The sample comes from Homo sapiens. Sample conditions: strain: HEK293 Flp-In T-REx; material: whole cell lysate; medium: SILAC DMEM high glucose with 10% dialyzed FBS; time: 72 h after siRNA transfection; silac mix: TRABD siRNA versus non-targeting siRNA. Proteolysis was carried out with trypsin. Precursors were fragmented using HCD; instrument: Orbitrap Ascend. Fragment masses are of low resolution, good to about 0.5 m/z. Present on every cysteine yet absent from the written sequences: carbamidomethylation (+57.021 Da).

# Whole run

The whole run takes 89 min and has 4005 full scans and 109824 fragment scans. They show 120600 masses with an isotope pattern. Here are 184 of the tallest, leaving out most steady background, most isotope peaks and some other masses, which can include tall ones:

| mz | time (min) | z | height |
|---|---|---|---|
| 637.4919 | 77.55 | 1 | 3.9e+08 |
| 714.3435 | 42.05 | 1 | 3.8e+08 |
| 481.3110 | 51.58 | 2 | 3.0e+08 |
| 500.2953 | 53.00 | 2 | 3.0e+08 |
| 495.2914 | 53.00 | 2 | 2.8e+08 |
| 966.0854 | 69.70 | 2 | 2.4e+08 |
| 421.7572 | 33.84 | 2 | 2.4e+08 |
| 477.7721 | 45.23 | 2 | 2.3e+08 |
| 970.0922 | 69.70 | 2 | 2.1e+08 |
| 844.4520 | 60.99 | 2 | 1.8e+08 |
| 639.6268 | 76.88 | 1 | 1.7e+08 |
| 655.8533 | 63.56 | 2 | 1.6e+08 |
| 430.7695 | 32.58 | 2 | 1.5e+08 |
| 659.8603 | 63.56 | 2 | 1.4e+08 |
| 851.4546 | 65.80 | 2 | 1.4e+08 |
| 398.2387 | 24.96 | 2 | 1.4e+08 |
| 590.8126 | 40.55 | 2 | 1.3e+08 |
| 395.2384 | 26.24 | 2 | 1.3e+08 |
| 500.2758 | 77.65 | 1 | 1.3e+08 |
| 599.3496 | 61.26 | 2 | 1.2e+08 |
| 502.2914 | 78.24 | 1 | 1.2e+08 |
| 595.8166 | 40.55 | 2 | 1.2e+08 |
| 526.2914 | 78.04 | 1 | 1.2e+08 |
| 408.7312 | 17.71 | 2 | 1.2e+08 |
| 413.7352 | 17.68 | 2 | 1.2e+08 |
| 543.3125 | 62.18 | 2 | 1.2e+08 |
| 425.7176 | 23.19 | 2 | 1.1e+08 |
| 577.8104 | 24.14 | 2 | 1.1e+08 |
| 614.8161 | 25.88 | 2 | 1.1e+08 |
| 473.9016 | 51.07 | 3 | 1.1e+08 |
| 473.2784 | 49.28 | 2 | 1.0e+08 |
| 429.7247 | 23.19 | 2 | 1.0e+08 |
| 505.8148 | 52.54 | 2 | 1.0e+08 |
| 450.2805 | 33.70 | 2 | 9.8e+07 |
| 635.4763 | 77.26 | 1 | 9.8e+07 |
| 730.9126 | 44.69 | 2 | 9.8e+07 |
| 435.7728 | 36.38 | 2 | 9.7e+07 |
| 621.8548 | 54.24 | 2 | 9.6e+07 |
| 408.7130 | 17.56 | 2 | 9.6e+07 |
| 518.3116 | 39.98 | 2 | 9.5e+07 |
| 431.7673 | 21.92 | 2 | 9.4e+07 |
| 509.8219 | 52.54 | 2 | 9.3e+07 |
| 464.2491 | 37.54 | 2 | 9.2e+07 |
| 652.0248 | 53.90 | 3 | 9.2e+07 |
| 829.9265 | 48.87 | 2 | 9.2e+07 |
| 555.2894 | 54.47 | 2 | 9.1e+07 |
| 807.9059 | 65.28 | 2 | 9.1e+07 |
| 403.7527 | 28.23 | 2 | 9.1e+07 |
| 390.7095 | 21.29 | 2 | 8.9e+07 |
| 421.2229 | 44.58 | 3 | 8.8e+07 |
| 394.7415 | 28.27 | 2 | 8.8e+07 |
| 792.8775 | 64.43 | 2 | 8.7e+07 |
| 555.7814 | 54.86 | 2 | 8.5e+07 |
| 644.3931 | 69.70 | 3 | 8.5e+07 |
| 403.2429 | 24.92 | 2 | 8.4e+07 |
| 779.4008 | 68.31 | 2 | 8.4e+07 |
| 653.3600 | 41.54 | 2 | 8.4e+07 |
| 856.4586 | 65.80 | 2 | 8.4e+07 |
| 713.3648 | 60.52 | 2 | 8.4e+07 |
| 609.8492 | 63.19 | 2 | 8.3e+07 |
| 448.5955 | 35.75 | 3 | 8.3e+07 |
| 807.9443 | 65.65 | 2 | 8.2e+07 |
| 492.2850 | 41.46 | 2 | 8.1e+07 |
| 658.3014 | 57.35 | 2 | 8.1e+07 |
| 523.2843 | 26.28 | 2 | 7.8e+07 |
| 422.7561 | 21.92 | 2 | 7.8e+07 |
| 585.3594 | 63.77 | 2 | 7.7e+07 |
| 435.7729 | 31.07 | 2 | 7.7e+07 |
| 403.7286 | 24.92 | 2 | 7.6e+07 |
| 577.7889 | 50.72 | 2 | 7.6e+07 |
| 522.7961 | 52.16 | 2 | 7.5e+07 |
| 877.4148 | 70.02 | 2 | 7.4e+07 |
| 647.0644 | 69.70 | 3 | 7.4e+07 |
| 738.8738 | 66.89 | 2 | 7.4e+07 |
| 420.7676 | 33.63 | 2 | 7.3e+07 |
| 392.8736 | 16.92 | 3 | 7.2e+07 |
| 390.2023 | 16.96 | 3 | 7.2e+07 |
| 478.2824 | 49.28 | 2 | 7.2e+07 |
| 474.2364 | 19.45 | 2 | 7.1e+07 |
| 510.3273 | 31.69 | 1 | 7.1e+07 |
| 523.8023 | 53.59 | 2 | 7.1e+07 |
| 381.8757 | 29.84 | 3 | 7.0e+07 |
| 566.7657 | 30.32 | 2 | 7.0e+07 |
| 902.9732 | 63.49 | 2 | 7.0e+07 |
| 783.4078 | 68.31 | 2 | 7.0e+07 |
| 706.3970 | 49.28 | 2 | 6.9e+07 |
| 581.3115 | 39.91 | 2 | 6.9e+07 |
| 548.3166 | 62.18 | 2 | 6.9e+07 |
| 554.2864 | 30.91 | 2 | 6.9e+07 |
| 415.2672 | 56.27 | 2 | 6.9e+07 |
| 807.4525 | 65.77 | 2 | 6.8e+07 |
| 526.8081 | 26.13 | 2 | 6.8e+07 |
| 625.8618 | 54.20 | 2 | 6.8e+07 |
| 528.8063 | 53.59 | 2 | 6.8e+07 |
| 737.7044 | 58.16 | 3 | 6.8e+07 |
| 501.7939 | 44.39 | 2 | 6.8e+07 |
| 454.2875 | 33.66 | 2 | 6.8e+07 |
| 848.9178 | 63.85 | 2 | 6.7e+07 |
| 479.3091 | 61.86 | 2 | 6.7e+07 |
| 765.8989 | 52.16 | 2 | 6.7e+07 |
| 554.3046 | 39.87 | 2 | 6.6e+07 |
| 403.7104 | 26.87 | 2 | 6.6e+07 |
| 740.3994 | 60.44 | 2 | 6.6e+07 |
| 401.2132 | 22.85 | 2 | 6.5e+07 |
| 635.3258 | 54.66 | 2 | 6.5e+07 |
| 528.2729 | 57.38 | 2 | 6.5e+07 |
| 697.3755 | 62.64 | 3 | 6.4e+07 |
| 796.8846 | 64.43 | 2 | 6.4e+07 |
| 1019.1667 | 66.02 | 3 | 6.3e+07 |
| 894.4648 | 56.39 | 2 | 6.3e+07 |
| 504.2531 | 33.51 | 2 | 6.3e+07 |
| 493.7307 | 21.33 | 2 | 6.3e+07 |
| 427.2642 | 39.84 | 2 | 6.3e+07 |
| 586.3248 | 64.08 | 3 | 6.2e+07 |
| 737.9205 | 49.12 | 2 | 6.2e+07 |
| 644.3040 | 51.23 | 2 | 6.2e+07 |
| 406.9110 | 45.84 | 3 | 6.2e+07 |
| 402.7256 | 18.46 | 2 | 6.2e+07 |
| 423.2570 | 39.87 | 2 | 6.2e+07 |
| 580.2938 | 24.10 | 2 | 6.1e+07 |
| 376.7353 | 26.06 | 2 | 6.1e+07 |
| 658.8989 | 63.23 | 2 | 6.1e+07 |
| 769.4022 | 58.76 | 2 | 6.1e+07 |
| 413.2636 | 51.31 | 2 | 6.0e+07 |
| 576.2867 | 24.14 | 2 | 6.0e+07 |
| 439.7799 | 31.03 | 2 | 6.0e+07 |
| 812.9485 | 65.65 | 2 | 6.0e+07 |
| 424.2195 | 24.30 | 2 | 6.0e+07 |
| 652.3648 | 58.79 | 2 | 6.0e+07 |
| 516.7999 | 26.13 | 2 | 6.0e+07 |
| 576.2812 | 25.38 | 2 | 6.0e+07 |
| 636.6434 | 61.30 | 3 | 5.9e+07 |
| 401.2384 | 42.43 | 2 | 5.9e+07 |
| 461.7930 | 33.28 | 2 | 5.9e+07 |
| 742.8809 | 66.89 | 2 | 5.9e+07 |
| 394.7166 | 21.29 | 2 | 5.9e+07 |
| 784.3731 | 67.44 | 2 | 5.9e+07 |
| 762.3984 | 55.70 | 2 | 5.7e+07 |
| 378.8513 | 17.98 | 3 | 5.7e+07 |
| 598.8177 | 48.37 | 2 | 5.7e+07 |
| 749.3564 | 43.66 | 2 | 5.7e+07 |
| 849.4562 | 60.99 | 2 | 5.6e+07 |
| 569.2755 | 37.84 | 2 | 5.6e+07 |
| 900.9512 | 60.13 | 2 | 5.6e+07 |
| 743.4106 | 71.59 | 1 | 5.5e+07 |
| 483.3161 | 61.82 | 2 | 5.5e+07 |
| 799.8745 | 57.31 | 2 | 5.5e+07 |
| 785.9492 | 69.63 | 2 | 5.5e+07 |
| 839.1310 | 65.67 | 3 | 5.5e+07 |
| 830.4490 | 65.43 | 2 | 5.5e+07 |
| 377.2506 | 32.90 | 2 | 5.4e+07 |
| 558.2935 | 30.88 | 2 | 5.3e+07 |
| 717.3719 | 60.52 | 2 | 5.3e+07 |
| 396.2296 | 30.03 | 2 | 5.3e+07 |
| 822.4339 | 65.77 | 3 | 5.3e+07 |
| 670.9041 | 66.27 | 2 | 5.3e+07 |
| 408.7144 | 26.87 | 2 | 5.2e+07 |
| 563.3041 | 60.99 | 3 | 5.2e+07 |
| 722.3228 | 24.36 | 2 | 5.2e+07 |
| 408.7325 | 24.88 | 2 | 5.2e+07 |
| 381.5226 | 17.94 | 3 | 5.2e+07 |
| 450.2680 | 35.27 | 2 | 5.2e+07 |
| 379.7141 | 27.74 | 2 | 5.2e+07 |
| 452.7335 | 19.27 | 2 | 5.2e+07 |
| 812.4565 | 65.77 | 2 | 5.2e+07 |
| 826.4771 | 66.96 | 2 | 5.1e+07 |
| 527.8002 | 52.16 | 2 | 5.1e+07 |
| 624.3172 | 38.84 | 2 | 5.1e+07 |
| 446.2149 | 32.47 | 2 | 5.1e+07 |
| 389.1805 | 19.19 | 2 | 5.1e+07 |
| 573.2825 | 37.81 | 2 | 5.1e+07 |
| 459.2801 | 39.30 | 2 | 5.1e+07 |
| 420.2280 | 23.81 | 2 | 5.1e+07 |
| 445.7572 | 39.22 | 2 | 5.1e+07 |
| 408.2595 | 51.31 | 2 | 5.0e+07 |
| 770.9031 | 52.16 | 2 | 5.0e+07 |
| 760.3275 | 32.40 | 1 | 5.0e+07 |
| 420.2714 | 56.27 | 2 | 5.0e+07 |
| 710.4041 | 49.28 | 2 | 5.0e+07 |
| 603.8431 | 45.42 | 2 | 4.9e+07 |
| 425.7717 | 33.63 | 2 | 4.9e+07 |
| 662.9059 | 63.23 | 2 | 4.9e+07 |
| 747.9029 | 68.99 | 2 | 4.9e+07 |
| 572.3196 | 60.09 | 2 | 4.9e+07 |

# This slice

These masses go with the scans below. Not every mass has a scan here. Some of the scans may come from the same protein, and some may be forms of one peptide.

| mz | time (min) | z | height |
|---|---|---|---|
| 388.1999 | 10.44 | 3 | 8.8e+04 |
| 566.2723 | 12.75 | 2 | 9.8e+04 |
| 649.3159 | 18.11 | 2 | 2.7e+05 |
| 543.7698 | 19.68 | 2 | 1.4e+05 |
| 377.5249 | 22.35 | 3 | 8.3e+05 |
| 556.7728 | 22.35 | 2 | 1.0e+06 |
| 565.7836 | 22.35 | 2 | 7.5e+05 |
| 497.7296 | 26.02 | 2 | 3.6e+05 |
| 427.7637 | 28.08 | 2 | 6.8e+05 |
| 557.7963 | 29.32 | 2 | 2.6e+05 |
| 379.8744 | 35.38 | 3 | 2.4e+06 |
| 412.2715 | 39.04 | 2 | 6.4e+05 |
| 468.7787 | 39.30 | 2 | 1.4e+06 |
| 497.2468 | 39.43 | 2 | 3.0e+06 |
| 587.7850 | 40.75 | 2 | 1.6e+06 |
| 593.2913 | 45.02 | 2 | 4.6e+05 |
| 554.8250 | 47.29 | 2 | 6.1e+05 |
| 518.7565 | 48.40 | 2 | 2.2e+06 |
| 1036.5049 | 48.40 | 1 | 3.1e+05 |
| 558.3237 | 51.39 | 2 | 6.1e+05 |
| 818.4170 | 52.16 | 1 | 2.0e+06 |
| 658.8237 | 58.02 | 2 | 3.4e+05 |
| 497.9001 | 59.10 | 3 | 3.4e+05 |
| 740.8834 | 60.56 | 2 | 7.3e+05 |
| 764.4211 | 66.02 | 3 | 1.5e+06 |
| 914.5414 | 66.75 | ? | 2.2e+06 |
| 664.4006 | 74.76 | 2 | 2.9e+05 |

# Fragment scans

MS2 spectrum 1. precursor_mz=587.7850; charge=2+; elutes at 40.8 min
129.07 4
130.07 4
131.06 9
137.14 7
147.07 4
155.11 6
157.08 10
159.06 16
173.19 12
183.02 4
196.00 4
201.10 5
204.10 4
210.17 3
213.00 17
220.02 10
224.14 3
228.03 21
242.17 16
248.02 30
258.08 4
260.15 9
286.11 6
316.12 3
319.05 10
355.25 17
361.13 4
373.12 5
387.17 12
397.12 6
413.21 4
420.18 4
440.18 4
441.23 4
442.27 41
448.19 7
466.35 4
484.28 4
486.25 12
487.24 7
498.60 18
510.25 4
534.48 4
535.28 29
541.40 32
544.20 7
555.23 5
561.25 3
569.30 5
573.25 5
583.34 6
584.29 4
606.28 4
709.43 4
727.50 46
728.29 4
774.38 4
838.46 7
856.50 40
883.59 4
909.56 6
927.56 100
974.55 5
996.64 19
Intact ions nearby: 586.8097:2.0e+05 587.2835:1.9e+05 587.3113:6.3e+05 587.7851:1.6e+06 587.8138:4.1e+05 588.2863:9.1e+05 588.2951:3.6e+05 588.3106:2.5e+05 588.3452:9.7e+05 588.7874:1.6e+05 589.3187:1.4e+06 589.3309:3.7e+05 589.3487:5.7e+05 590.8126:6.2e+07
Rank 1: SCAEWVSLSK[+8.0142] - very high, 99%
Protein: ATP synthase peripheral stalk subunit d, mitochondrial (ATP5PD, O75947)
Peak annotations:
137.14 → y1-H2O
155.11 → y1
159.06 → imm. W
220.02 → a2
224.14 → y2-H2O
242.17 → y2
248.02 → b2
319.05 → b3
355.25 → y3
420.18 → a4
442.27 → y4
448.19 → b4
535.28 → y9-H2O 2+
541.40 → y5
606.28 → a5
709.43 → y6-H2O
727.50 → y6
838.46 → y7-H2O
856.50 → y7
909.56 → y8-H2O
927.56 → y8

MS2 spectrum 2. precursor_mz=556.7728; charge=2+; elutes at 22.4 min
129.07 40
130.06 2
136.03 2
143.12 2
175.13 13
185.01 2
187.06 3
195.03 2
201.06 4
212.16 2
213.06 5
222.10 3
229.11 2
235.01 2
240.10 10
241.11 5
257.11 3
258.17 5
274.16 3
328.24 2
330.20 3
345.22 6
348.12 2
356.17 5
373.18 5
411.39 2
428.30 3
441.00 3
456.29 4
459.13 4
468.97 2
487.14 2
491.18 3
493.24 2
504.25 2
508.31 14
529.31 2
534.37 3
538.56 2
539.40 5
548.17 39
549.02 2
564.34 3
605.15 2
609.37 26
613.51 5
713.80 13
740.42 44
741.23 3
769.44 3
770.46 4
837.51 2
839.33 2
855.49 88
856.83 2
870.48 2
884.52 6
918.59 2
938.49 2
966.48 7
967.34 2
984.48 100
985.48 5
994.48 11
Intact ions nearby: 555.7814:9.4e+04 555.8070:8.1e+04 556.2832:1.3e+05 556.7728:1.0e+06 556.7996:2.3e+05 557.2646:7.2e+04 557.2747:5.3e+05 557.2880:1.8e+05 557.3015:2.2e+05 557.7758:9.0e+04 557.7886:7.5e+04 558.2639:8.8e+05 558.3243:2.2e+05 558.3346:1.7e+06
Rank 1: KEDMTYAVR - very high, 99%
Protein: Serine/arginine-rich splicing factor 1 (SRSF1, Q07955)
Peak annotations:
136.03 → imm. Y
175.13 → y1
240.10 → b2-H2O
257.11 → y2-NH3
258.17 → b2
274.16 → y2
328.24 → y3-NH3
356.17 → b3-NH3
373.18 → b3
428.30 → y7 2+
504.25 → b4
508.31 → y4
548.17 → p-H2O 2+
609.37 → y5
740.42 → y6
741.23 → y6 isotope
837.51 → y7-H2O
839.33 → b7
855.49 → y7
938.49 → b8
966.48 → y8-H2O
967.34 → y8-H2O isotope
984.48 → y8
985.48 → y8 isotope

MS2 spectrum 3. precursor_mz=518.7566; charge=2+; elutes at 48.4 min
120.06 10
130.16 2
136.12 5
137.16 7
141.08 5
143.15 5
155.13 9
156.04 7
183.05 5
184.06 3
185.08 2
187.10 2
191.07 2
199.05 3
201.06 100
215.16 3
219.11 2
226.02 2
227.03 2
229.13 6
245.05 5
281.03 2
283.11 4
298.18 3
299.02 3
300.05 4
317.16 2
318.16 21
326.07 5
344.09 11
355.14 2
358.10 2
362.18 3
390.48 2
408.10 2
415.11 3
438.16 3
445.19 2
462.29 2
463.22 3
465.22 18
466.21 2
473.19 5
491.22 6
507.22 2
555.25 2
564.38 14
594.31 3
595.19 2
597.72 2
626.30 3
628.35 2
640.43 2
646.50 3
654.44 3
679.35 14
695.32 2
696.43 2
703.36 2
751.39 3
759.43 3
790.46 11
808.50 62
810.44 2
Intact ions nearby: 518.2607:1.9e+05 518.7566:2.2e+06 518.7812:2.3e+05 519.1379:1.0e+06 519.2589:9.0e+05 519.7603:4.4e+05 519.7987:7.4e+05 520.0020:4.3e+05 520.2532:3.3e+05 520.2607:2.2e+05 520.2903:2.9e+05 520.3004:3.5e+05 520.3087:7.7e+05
Rank 1: DIEDVFYK[+8.0142] - very high, 99%
Protein: Serine/arginine-rich splicing factor 1 (SRSF1, Q07955)
Peak annotations:
120.06 → imm. F
136.12 → imm. Y
137.16 → y1-H2O
155.13 → y1
201.06 → a2
229.13 → b2
318.16 → y2
445.19 → a4
465.22 → y3
466.21 → y3 isotope
473.19 → b4
564.38 → y4
679.35 → y5
790.46 → y6-H2O
808.50 → y6

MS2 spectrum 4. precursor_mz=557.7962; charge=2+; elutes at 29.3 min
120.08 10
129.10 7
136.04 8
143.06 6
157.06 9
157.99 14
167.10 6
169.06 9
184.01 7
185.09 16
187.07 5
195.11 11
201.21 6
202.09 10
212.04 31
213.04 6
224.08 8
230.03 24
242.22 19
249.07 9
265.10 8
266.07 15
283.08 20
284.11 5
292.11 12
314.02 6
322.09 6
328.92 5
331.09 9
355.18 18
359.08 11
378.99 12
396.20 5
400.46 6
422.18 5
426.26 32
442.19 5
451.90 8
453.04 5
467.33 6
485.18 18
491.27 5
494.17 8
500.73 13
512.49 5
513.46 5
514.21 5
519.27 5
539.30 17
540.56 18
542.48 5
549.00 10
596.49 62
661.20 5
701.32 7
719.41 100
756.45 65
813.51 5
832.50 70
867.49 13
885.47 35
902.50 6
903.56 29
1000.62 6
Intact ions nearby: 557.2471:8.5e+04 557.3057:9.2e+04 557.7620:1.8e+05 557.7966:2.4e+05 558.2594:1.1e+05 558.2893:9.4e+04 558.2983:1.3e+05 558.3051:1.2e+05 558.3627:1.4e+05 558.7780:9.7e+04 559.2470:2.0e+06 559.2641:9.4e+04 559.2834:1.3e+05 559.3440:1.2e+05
Rank 1: NPALYASNVR[+10.0083] - very high, 99%
Protein: Lysophosphatidylcholine acyltransferase 1 (LPCAT1, Q8NF37)
Peak annotations:
136.04 → imm. Y
167.10 → y1-H2O
184.01 → a2
185.09 → y1
195.11 → b2-NH3
212.04 → b2
265.10 → b3-H2O
266.07 → b3-NH3 or y2-H2O
283.08 → b3
378.99 → b4-NH3
396.20 → b4
467.33 → y4-H2O
485.18 → y4
500.73 → y9 2+
539.30 → y5-NH3
549.00 → p-H2O 2+
701.32 → y6-H2O
719.41 → y6
813.51 → b8-H2O
832.50 → y7
902.50 → a9
903.56 → y8
1000.62 → y9

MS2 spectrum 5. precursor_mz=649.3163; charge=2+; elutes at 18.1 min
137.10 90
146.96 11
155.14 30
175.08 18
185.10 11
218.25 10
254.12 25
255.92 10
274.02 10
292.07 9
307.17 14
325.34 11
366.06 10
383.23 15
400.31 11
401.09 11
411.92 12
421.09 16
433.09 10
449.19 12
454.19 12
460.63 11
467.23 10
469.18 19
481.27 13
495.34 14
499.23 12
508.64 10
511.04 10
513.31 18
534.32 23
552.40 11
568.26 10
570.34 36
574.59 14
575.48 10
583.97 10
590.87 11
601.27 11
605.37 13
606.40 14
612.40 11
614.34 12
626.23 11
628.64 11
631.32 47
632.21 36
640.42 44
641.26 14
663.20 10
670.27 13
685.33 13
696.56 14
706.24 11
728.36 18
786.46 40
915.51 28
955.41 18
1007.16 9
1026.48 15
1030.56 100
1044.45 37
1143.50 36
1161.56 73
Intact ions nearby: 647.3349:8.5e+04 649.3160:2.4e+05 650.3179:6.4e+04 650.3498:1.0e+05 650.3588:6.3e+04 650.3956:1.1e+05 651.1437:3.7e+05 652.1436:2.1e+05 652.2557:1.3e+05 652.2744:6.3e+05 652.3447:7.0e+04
Rank 1: K[+8.0142]MDETDASSAVK[+8.0142] - very high, 99%
Protein: TAR DNA-binding protein 43 (TARDBP, Q13148)
Peak annotations:
137.10 → y1-H2O
155.14 → y1
254.12 → y2
325.34 → y3
383.23 → b3
499.23 → y5
552.40 → y6-H2O
570.34 → y6
640.42 → p-H2O 2+
685.33 → y7
728.36 → b6
786.46 → y8
915.51 → y9
955.41 → b9-H2O
1026.48 → b10-H2O
1030.56 → y10
1044.45 → b10
1143.50 → b11
1161.56 → y11

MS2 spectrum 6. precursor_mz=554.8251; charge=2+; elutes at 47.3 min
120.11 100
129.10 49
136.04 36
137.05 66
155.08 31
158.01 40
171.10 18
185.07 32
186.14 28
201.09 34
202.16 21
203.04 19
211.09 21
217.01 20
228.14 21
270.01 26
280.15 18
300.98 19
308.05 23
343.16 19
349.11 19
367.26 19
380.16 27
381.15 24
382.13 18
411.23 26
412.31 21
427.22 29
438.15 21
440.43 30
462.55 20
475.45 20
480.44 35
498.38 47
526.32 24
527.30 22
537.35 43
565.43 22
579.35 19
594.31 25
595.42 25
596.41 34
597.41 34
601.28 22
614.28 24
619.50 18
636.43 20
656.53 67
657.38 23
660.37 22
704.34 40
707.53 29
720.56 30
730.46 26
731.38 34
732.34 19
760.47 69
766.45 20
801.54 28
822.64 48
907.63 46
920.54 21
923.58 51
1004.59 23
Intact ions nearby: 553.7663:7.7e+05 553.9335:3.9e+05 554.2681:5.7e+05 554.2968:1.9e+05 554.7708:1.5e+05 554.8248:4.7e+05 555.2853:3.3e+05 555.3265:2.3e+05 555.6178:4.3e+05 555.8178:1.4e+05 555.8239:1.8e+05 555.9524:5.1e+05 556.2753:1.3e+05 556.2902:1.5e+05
Rank 1: NATDAVGIVLK[+8.0142] - very high, 99%
Protein: Small ribosomal subunit protein mS29 (DAP3, P51398)
Peak annotations:
137.05 → y1-H2O
155.08 → y1
158.01 → a2
186.14 → b2
367.26 → y3
462.55 → y9 2+
480.44 → y4
537.35 → y5
619.50 → y6-NH3
636.43 → y6
707.53 → y7
822.64 → y8
923.58 → y9

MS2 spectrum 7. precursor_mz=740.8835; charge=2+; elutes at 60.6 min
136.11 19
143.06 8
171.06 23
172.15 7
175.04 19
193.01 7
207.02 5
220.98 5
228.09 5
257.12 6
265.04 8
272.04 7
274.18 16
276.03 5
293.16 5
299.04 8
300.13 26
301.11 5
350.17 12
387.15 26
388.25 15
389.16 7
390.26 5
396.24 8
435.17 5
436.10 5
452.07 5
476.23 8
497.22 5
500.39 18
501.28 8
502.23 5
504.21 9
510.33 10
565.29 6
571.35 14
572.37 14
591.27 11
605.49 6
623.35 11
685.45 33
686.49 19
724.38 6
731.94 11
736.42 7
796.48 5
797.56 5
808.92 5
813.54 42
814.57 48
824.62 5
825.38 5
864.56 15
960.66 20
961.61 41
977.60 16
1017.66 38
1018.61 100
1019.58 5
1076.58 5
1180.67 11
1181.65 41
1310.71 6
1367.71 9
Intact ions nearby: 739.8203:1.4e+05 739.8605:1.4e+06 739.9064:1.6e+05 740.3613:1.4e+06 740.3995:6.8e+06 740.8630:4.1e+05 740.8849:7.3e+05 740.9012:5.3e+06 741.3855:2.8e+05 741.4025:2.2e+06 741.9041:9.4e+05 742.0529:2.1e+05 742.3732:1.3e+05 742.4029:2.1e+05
Rank 1: SDDSVIQLLNPNR[+10.0083] - very high, 99%
Protein: Cell adhesion molecule 1 (CADM1, Q9BY67)
Peak annotations:
175.04 → a2
299.04 → y2
300.13 → b3-H2O
387.15 → b4-H2O
396.24 → y3
476.23 → a5
504.21 → b5
510.33 → y4
605.49 → y5-H2O
623.35 → y5
731.94 → p-H2O 2+
736.42 → y6
864.56 → y7
960.66 → y8-NH3
977.60 → y8
1076.58 → y9

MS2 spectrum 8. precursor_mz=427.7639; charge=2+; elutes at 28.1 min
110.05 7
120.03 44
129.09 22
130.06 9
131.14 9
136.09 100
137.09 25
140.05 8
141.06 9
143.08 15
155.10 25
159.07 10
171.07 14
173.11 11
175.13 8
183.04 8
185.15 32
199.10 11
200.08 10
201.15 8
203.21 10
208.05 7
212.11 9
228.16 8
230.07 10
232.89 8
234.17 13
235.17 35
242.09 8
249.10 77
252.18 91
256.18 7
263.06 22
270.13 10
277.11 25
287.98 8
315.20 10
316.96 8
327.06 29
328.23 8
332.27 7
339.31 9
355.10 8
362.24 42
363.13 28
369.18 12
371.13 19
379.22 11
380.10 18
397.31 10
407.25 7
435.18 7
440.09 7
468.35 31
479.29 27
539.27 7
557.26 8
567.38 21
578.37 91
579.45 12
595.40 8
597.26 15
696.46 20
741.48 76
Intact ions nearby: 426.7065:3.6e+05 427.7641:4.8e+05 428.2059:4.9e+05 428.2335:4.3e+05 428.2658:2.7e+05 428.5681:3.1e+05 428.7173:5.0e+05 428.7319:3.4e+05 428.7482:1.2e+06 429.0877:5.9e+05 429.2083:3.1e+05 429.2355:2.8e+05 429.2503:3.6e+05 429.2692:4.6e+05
Rank 1: IYVVQPK[+8.0142] - very high, 99%
Protein: C-Jun-amino-terminal kinase-interacting protein 4 (SPAG9, O60271)
Peak annotations:
136.09 → imm. Y
155.10 → y1
234.17 → y2-H2O
235.17 → y2-NH3
249.10 → a2
252.18 → y2
277.11 → b2
362.24 → y3-H2O
380.10 → y3
479.29 → y4
578.37 → y5
579.45 → y5 isotope
741.48 → y6

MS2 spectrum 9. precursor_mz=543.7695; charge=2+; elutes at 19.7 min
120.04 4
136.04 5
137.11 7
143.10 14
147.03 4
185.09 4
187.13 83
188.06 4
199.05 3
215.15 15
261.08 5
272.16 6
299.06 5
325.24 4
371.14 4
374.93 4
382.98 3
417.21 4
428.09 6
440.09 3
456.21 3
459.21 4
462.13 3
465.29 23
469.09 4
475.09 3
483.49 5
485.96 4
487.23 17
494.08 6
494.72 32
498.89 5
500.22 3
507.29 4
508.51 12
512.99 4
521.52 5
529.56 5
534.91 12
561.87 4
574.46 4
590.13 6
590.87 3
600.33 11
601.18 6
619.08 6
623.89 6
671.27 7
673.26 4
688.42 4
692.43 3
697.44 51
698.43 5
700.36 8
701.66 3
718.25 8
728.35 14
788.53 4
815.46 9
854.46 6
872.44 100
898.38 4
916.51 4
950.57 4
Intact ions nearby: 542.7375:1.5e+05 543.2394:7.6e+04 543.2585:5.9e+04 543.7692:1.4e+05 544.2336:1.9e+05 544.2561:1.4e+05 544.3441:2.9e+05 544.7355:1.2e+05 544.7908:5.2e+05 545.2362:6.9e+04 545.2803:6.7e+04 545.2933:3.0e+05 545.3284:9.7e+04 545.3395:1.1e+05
Rank 1: TLGSGACGEVK[+8.0142] - very high, 99%
Protein: Serine/threonine-protein kinase Chk2 (CHEK2, O96017)
Peak annotations:
137.11 → y1-H2O
187.13 → a2
215.15 → b2
272.16 → b3
487.23 → b6
534.91 → p-H2O 2+
600.33 → y5
601.18 → y5 isotope
671.27 → y6
728.35 → y7
815.46 → y8
854.46 → y9-H2O
872.44 → y9

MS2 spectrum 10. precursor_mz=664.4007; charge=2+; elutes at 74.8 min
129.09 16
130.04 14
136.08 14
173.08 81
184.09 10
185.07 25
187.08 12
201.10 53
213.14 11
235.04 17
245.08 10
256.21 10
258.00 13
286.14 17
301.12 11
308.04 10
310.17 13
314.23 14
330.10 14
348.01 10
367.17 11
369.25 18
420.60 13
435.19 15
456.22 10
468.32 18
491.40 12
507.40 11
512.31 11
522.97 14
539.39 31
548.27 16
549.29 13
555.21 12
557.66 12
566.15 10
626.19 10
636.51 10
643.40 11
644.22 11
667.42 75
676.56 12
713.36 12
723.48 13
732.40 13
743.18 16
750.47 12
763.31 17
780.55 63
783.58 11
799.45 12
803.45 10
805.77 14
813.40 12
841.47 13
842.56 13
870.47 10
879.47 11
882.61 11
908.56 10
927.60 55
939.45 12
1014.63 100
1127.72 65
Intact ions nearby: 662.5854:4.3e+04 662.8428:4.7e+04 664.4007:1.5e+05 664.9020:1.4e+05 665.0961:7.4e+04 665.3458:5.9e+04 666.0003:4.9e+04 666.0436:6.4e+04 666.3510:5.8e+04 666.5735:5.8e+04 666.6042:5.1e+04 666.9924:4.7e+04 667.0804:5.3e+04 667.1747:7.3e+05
Rank 1: TVLSFLQAVLAR[+10.0083] - very high, 99%
Protein: Protein MMS22-like (MMS22L, Q6ZRQ5)
Peak annotations:
173.08 → a2
185.07 → y1
201.10 → b2
256.21 → y2
286.14 → a3
314.23 → b3
369.25 → y3
468.32 → y4
539.39 → y5
548.27 → b5
643.40 → b6-H2O
667.42 → y6
780.55 → y7
842.56 → b8-H2O
927.60 → y8
1014.63 → y9
1127.72 → y10

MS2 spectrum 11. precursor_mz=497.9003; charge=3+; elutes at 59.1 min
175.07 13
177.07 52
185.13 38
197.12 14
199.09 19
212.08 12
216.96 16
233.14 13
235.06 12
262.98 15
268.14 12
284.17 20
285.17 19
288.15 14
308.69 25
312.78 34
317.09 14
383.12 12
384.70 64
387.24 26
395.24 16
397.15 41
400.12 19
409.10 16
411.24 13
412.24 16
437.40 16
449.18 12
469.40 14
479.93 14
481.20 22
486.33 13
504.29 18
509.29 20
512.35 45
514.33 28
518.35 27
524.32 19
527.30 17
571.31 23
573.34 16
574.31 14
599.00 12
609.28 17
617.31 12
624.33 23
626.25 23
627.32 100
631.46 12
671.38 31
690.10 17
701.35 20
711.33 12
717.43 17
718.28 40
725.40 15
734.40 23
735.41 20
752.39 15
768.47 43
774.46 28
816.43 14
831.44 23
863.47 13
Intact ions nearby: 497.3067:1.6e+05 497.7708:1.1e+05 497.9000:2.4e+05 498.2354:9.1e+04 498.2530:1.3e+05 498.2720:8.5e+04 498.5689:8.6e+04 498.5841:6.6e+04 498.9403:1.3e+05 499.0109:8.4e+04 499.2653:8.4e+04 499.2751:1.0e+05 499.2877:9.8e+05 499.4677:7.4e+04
Rank 1: FHDNFGFDDLVR[+10.0083] - very high, 99%
Protein: HCLS1-associated protein X-1 (HAX1, O00165)
Peak annotations:
185.13 → y1
284.17 → y2
397.15 → y3
400.12 → b3
512.35 → y4
609.28 → y5-H2O
627.32 → y5
718.28 → b6
774.46 → y6
831.44 → y7

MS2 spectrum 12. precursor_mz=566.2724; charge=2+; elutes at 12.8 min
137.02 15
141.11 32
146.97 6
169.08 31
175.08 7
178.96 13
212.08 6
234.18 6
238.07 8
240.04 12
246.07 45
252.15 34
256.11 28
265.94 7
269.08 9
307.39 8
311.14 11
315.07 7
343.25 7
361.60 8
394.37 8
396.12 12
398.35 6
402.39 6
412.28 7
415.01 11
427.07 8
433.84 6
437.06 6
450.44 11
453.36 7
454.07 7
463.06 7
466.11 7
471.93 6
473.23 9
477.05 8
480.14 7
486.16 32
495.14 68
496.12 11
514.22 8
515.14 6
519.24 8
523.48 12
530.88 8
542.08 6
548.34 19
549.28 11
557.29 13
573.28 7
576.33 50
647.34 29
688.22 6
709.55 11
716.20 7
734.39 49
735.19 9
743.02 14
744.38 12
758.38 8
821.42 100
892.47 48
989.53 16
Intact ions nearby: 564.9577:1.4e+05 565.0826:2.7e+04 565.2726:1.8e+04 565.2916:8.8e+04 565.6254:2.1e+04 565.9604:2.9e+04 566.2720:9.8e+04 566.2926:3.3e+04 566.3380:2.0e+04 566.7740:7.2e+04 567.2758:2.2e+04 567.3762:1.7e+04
Rank 1: AAPASSAGASDAR - very high, 99%
Protein: Lysophosphatidylcholine acyltransferase 1 (LPCAT1, Q8NF37)
Peak annotations:
175.08 → y1
240.04 → b3
246.07 → y2
311.14 → b4
343.25 → y3-H2O
398.35 → b5
495.14 → y11 2+
519.24 → y5
530.88 → y12 2+
557.29 → p-H2O 2+
576.33 → y6
647.34 → y7
734.39 → y8
821.42 → y9
892.47 → y10
989.53 → y11

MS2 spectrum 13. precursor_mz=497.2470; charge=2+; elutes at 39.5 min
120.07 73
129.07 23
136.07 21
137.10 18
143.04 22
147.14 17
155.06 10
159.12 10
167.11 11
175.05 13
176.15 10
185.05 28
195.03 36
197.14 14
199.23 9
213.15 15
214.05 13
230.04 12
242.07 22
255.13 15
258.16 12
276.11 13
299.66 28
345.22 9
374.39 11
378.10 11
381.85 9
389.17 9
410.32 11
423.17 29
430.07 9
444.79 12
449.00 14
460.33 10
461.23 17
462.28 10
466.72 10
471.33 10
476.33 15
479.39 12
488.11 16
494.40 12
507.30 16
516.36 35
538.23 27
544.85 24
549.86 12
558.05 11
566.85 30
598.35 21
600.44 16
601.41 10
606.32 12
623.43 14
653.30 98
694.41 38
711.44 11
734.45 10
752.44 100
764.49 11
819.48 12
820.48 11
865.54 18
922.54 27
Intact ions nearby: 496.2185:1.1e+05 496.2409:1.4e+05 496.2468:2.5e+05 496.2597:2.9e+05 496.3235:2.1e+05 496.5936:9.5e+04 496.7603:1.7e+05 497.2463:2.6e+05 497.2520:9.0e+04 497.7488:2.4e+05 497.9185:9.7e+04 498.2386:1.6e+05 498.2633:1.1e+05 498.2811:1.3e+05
Rank 1: AGLVDDFEK - very high, 99%
Protein: ATP synthase peripheral stalk subunit d, mitochondrial (ATP5PD, O75947)
Peak annotations:
120.07 → imm. F
129.07 → b2
147.14 → y1
242.07 → b3
258.16 → y2-H2O
276.11 → y2
423.17 → y3
538.23 → y4
653.30 → y5
752.44 → y6
865.54 → y7
922.54 → y8

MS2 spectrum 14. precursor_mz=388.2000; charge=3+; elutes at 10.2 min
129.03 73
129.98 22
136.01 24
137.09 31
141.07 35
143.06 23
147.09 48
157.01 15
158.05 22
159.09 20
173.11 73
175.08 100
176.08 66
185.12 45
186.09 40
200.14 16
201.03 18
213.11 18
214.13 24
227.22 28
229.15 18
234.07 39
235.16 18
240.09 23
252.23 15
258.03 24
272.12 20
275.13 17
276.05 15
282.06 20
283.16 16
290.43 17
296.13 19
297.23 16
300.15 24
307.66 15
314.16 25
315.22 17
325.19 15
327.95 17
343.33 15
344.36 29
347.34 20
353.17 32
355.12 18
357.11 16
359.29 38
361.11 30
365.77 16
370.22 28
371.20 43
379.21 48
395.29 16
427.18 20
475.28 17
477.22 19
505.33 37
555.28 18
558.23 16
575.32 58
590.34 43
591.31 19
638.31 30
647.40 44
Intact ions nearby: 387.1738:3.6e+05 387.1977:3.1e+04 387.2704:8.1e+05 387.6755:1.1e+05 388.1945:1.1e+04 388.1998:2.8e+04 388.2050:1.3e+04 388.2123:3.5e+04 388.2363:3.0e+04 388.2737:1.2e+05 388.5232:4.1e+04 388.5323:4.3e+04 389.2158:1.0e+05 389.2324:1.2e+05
Rank 1: SPPPPYPGNAR[+10.0083] - high, 95%
Protein: Cysteine and tyrosine-rich protein 1 (CYYR1, Q96J86)
Peak annotations:
136.01 → imm. Y
157.01 → a2
185.12 → y1 or b2
282.06 → b3
344.36 → y6 2+
370.22 → y3
379.21 → b4
427.18 → y4

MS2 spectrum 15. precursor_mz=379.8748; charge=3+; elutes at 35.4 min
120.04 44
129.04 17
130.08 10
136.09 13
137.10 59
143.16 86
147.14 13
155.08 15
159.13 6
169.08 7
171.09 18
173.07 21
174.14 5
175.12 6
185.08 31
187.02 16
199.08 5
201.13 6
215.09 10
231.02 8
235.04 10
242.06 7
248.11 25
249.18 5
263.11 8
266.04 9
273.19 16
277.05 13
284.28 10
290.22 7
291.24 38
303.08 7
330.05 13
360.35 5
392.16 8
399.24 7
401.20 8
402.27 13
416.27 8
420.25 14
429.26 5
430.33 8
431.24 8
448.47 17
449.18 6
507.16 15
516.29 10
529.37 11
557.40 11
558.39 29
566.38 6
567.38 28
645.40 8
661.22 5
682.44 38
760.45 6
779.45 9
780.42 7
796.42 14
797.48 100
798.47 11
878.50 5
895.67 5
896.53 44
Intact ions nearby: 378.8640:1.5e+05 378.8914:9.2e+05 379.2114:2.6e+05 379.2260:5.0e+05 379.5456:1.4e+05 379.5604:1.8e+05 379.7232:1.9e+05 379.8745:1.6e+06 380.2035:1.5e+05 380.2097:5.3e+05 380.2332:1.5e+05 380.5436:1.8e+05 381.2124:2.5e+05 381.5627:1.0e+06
Compared with scan 13, this peptide measures about 144.12 Da heavier. Recurring here: that scan's b2 and b3. Moved by the same mass: scan 13's y1 to 291.24 (y2 here), y2 to 420.25 (y3 here), y3 to 567.38 (y4 here), y4 to 682.44 (y5 here), y5 to 797.48 (y6 here).
Rank 1: AGLVDDFEK[+8.0142]K[+8.0142] - very high, 99%
Protein: ATP synthase peripheral stalk subunit d, mitochondrial (ATP5PD, O75947)
Peak annotations:
120.04 → imm. F
129.04 → b2
137.10 → y1-H2O
155.08 → y1
242.06 → b3
273.19 → y2-H2O
284.28 → y4 2+
291.24 → y2
399.24 → y6 2+
402.27 → y3-H2O
420.25 → y3
567.38 → y4
682.44 → y5
779.45 → y6-H2O
797.48 → y6
798.47 → y6 isotope
878.50 → y7-H2O
896.53 → y7

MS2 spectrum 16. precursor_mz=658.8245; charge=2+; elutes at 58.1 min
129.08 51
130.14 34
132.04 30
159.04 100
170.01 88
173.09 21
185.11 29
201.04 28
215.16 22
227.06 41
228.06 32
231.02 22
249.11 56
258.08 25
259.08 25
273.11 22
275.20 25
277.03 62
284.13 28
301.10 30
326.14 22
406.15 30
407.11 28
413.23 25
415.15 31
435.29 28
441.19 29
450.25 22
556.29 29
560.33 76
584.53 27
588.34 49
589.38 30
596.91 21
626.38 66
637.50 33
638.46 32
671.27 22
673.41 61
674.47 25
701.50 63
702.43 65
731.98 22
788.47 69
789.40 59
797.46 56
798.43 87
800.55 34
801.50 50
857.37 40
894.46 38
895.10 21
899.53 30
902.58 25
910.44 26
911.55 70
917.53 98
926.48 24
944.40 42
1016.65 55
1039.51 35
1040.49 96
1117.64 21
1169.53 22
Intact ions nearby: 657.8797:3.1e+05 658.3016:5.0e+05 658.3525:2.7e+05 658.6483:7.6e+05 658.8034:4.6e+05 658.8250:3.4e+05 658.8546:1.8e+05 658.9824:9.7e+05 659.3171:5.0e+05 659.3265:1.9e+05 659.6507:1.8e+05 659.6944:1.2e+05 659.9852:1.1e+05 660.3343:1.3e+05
Rank 1: NWNLYPACLR[+10.0083] - very high, 99%
Protein: tRNA (guanine(6)-N(2))-methyltransferase THUMP3 (THUMPD3, Q9BV44)
Peak annotations:
159.04 → imm. W
185.11 → y1
273.11 → a2
284.13 → b2-NH3
301.10 → b2
415.15 → b3
441.19 → y3-NH3
626.38 → y5
673.41 → b5-H2O
674.47 → b5-H2O isotope
788.47 → b6
789.40 → y6
902.58 → y7
1016.65 → y8

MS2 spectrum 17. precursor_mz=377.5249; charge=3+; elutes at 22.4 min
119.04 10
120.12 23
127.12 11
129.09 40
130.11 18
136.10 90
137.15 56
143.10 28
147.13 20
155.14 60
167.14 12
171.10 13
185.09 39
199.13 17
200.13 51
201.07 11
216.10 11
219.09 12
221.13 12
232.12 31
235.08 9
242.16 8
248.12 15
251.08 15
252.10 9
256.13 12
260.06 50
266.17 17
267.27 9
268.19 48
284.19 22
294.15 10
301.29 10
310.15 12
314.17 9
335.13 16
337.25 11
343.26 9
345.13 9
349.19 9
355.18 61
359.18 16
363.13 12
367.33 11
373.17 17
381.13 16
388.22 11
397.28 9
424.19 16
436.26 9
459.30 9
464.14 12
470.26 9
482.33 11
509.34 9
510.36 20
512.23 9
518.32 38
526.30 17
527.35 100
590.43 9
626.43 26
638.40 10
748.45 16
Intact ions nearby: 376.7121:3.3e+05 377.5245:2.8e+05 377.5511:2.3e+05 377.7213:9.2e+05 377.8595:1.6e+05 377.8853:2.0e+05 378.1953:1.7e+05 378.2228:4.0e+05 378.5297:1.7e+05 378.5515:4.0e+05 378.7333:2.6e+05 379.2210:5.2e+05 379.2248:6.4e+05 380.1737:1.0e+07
Rank 1: K[+8.0142]EDMTYAVR[+10.0083] - very high, 99%
Protein: Serine/arginine-rich splicing factor 1 (SRSF1, Q07955)
Peak annotations:
136.10 → imm. Y
167.14 → y1-H2O
185.09 → y1
260.06 → y4 2+
266.17 → b2
284.19 → y2
310.15 → y5 2+
355.18 → y3
363.13 → b3-H2O
381.13 → b3
424.19 → b7 2+ or y7-H2O 2+
512.23 → b4
518.32 → y4

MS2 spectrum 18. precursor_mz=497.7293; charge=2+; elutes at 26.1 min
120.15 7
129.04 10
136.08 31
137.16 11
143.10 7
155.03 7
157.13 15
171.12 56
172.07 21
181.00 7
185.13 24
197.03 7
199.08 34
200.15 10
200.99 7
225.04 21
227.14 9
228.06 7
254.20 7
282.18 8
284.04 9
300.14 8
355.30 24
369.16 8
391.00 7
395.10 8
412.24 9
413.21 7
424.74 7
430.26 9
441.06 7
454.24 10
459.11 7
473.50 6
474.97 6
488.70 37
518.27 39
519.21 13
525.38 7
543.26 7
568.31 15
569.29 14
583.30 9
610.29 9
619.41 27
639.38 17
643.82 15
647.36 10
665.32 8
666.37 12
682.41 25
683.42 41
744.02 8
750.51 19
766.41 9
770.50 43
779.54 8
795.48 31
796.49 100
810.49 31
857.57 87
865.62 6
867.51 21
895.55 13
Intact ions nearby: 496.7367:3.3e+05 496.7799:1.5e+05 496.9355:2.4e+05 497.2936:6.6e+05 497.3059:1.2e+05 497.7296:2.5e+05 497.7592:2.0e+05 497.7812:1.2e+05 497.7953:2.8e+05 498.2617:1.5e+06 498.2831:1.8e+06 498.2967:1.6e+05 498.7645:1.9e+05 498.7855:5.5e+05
Against scan 17, this peptide measures about 136.11 Da lighter. Shared peaks include that scan's y1, y2, y3 and y4.
Rank 1: EDMTYAVR[+10.0083] - very high, 99%
Protein: Serine/arginine-rich splicing factor 1 (SRSF1, Q07955)
Peak annotations:
136.08 → imm. Y
185.13 → y1
227.14 → b2-H2O
284.04 → y2
355.30 → y3
459.11 → b4-H2O
488.70 → p-H2O 2+
518.27 → y4
519.21 → y4 isotope
619.41 → y5
750.51 → y6
810.49 → b7
865.62 → y7

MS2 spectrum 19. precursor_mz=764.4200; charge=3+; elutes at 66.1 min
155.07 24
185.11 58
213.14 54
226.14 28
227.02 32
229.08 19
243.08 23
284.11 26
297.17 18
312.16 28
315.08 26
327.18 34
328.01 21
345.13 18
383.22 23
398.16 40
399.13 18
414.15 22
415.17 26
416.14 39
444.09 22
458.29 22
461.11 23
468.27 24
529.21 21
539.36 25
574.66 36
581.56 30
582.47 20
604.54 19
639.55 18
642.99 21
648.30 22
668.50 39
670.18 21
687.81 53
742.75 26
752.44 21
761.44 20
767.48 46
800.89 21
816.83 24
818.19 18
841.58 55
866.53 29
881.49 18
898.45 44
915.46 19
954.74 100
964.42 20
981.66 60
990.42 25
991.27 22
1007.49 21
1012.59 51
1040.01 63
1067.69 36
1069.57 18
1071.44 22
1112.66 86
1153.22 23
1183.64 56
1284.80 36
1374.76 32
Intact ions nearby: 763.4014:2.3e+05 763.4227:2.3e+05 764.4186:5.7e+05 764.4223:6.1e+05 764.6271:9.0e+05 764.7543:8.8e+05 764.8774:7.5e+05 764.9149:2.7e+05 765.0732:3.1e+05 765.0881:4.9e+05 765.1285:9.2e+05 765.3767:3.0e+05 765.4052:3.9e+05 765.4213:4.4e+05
Rank 1: VLVALYEEPEK[+8.0142]PNSALDFLK[+8.0142] - very high, 99%
Protein: c-Myc-binding protein (MYCBP, Q99417)
Peak annotations:
155.07 → y1
185.11 → a2
213.14 → b2
284.11 → a3
312.16 → b3
383.22 → b4
415.17 → y3
458.29 → y8 2+
468.27 → a5
574.66 → y10 2+
639.55 → y11 2+
687.81 → y12 2+
752.44 → y13 2+
816.83 → y14 2+
881.49 → b16 2+
898.45 → y15 2+
915.46 → y8
954.74 → y16 2+
990.42 → y17 2+
1012.59 → y9
1040.01 → y18 2+
1374.76 → y12

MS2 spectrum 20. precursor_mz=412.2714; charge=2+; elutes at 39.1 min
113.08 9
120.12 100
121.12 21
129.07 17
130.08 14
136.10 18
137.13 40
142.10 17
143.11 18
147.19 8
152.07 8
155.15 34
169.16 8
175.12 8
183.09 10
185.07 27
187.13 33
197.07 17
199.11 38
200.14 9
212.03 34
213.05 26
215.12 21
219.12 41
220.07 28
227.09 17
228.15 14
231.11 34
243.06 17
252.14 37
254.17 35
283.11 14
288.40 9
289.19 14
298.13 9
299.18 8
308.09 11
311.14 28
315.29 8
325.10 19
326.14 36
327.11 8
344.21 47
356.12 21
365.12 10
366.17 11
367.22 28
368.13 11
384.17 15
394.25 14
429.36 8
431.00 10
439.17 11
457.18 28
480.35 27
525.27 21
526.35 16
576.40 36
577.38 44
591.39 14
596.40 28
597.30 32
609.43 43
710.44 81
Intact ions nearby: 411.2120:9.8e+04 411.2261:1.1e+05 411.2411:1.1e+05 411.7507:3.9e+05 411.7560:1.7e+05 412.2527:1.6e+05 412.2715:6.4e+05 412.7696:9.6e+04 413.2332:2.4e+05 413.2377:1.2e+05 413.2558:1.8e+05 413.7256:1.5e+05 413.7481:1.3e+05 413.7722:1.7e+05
Rank 1: LTELLVK[+8.0142] - very high, 99%
Protein: Sphingosine-1-phosphate lyase 1 (SGPL1, O95470)
Peak annotations:
137.13 → y1-H2O
155.15 → y1
187.13 → a2
197.07 → b2-H2O
215.12 → b2
254.17 → y2
326.14 → b3-H2O
344.21 → b3
367.22 → y3
457.18 → b4
480.35 → y4
591.39 → y5-H2O
609.43 → y5
710.44 → y6

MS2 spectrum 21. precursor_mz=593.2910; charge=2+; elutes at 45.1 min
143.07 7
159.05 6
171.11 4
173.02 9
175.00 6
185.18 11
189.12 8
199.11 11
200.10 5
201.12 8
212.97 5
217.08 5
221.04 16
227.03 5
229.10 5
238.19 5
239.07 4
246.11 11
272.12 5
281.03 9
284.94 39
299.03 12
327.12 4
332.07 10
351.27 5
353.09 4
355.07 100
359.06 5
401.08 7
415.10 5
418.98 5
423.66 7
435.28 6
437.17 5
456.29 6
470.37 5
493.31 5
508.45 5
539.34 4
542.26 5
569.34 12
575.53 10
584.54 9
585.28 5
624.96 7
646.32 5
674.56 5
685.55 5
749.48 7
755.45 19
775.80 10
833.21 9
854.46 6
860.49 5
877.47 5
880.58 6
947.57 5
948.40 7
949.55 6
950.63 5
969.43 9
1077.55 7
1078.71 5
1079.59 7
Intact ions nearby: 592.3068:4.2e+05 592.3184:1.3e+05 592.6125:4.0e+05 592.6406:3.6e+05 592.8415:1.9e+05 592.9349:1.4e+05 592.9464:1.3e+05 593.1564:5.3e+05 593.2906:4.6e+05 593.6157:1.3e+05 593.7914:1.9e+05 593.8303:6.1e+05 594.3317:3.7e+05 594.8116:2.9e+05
Rank 1: SEDVWLEAAR[+10.0083] - very high, 99%
Protein: Pre-mRNA-processing factor 6 (PRPF6, O94906)
Peak annotations:
159.05 → imm. W
185.18 → y1
189.12 → a2
199.11 → b2-H2O
217.08 → b2
238.19 → y2-H2O
284.94 → y5 2+
327.12 → y3
332.07 → b3
456.29 → y4
569.34 → y5
584.54 → p-H2O 2+
755.45 → y6
854.46 → y7
969.43 → y8

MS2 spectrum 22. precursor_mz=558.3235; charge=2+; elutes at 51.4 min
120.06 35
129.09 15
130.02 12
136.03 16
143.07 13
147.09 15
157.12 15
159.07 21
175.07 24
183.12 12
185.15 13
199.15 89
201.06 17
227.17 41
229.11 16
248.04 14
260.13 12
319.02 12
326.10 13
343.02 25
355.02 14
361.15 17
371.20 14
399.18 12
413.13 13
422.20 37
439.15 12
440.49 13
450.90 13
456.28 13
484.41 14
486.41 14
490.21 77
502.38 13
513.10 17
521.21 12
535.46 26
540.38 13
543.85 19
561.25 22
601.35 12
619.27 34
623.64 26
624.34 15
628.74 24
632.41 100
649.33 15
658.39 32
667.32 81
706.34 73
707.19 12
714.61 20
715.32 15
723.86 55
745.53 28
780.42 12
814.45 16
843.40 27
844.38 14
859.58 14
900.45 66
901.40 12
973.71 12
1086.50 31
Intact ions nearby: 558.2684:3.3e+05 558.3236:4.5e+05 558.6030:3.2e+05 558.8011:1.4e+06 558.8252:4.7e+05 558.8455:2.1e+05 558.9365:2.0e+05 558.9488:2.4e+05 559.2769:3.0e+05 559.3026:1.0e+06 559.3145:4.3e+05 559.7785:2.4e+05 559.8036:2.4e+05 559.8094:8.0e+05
Rank 1: AANNIASLLTK - very high, 99%
Protein: tRNA (guanine(6)-N(2))-methyltransferase THUMP3 (THUMPD3, Q9BV44)
Peak annotations:
129.09 → y1-H2O
143.07 → b2
147.09 → y1
229.11 → a3
248.04 → y2
361.15 → y3
371.20 → b4
456.28 → y4-H2O or a5
484.41 → b5
561.25 → y5
624.34 → b7-H2O
632.41 → y6
745.53 → y7
859.58 → y8
973.71 → y9

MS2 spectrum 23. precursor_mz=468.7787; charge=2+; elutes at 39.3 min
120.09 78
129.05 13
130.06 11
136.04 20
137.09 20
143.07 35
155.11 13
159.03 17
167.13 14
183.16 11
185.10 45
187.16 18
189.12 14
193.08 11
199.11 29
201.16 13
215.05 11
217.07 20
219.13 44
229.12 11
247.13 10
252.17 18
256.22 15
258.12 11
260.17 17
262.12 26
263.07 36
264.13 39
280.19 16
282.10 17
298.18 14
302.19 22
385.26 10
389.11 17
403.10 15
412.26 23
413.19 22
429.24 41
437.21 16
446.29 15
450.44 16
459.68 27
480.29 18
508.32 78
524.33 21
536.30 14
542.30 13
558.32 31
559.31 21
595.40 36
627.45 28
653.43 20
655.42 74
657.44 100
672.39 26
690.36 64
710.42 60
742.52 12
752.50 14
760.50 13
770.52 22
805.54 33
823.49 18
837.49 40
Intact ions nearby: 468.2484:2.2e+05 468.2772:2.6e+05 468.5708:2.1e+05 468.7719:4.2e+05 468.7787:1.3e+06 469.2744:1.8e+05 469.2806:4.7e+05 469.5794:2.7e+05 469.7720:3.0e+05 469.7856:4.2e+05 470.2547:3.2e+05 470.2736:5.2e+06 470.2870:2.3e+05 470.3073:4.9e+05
Rank 1: LR[+10.0083]VEFPR[+10.0083] - very high, 99%
Protein: Serine/arginine-rich splicing factor 1 (SRSF1, Q07955) (or a close relative)
Peak annotations:
120.09 → imm. F
167.13 → y1-H2O
185.10 → y1
252.17 → a2
262.12 → b2-H2O
264.13 → y2-H2O
280.19 → b2
282.10 → y2
412.26 → y3-NH3 or y6 2+
429.24 → y3
508.32 → b4
558.32 → y4
655.42 → b5
657.44 → y5
752.50 → b6
823.49 → y6

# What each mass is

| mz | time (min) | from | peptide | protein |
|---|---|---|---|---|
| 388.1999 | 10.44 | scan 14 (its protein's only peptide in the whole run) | SPPPPYPGNAR[+10.0083] | CYYR1 (rests on one peptide) |
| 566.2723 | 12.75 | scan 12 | AAPASSAGASDAR | LPCAT1 |
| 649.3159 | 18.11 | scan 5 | K[+8.0142]MDETDASSAVK[+8.0142] | TARDBP |
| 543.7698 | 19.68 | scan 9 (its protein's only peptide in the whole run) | TLGSGACGEVK[+8.0142] | CHEK2 (rests on one peptide) |
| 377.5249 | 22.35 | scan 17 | K[+8.0142]EDMTYAVR[+10.0083] | SRSF1 |
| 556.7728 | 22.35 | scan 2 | KEDMTYAVR | SRSF1 |
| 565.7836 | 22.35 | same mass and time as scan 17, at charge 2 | K[+8.0142]EDMTYAVR[+10.0083] | SRSF1 |
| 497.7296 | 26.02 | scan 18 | EDMTYAVR[+10.0083] | SRSF1 |
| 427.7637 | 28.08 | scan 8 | IYVVQPK[+8.0142] | SPAG9 |
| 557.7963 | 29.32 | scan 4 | NPALYASNVR[+10.0083] | LPCAT1 |
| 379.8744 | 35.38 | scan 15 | AGLVDDFEK[+8.0142]K[+8.0142] | ATP5PD |
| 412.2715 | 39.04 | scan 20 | LTELLVK[+8.0142] | SGPL1 |
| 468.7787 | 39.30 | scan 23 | LR[+10.0083]VEFPR[+10.0083] | SRSF1 (or a close relative) |
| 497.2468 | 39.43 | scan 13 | AGLVDDFEK | ATP5PD |
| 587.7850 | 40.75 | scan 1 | SCAEWVSLSK[+8.0142] | ATP5PD |
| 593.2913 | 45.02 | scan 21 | SEDVWLEAAR[+10.0083] | PRPF6 |
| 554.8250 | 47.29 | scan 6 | NATDAVGIVLK[+8.0142] | DAP3 |
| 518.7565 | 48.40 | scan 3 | DIEDVFYK[+8.0142] | SRSF1 |
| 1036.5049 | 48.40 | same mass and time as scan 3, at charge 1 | DIEDVFYK[+8.0142] | SRSF1 |
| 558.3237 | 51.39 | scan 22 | AANNIASLLTK | THUMPD3 |
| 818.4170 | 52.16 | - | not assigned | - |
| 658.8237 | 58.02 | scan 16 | NWNLYPACLR[+10.0083] | THUMPD3 |
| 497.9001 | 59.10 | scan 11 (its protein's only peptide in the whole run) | FHDNFGFDDLVR[+10.0083] | HAX1 (rests on one peptide) |
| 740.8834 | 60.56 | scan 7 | SDDSVIQLLNPNR[+10.0083] | CADM1 |
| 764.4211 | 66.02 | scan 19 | VLVALYEEPEK[+8.0142]PNSALDFLK[+8.0142] | MYCBP |
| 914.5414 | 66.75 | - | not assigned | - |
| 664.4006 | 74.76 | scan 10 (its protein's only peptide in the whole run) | TVLSFLQAVLAR[+10.0083] | MMS22L (rests on one peptide) |

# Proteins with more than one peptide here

- Scans 1, 13 and 15: 3 peptides of ATP synthase peripheral stalk subunit d, mitochondrial (ATP5PD, O75947). These scans cover residues 64-73 and 100-109 of its 161 residues.
- Scans 2, 3, 17, 18 and 23: 4 peptides of Serine/arginine-rich splicing factor 1 (SRSF1, Q07955). These scans cover residues 31-38, 84-90 and 165-173 of its 248 residues. 1 of the peptides could also come from a close relative.
- Scans 4 and 12: 2 peptides of Lysophosphatidylcholine acyltransferase 1 (LPCAT1, Q8NF37). These scans cover residues 10-22 and 286-295 of its 534 residues.
- Scans 16 and 22: 2 peptides of tRNA (guanine(6)-N(2))-methyltransferase THUMP3 (THUMPD3, Q9BV44). These scans cover residues 359-369 and 419-428 of its 507 residues.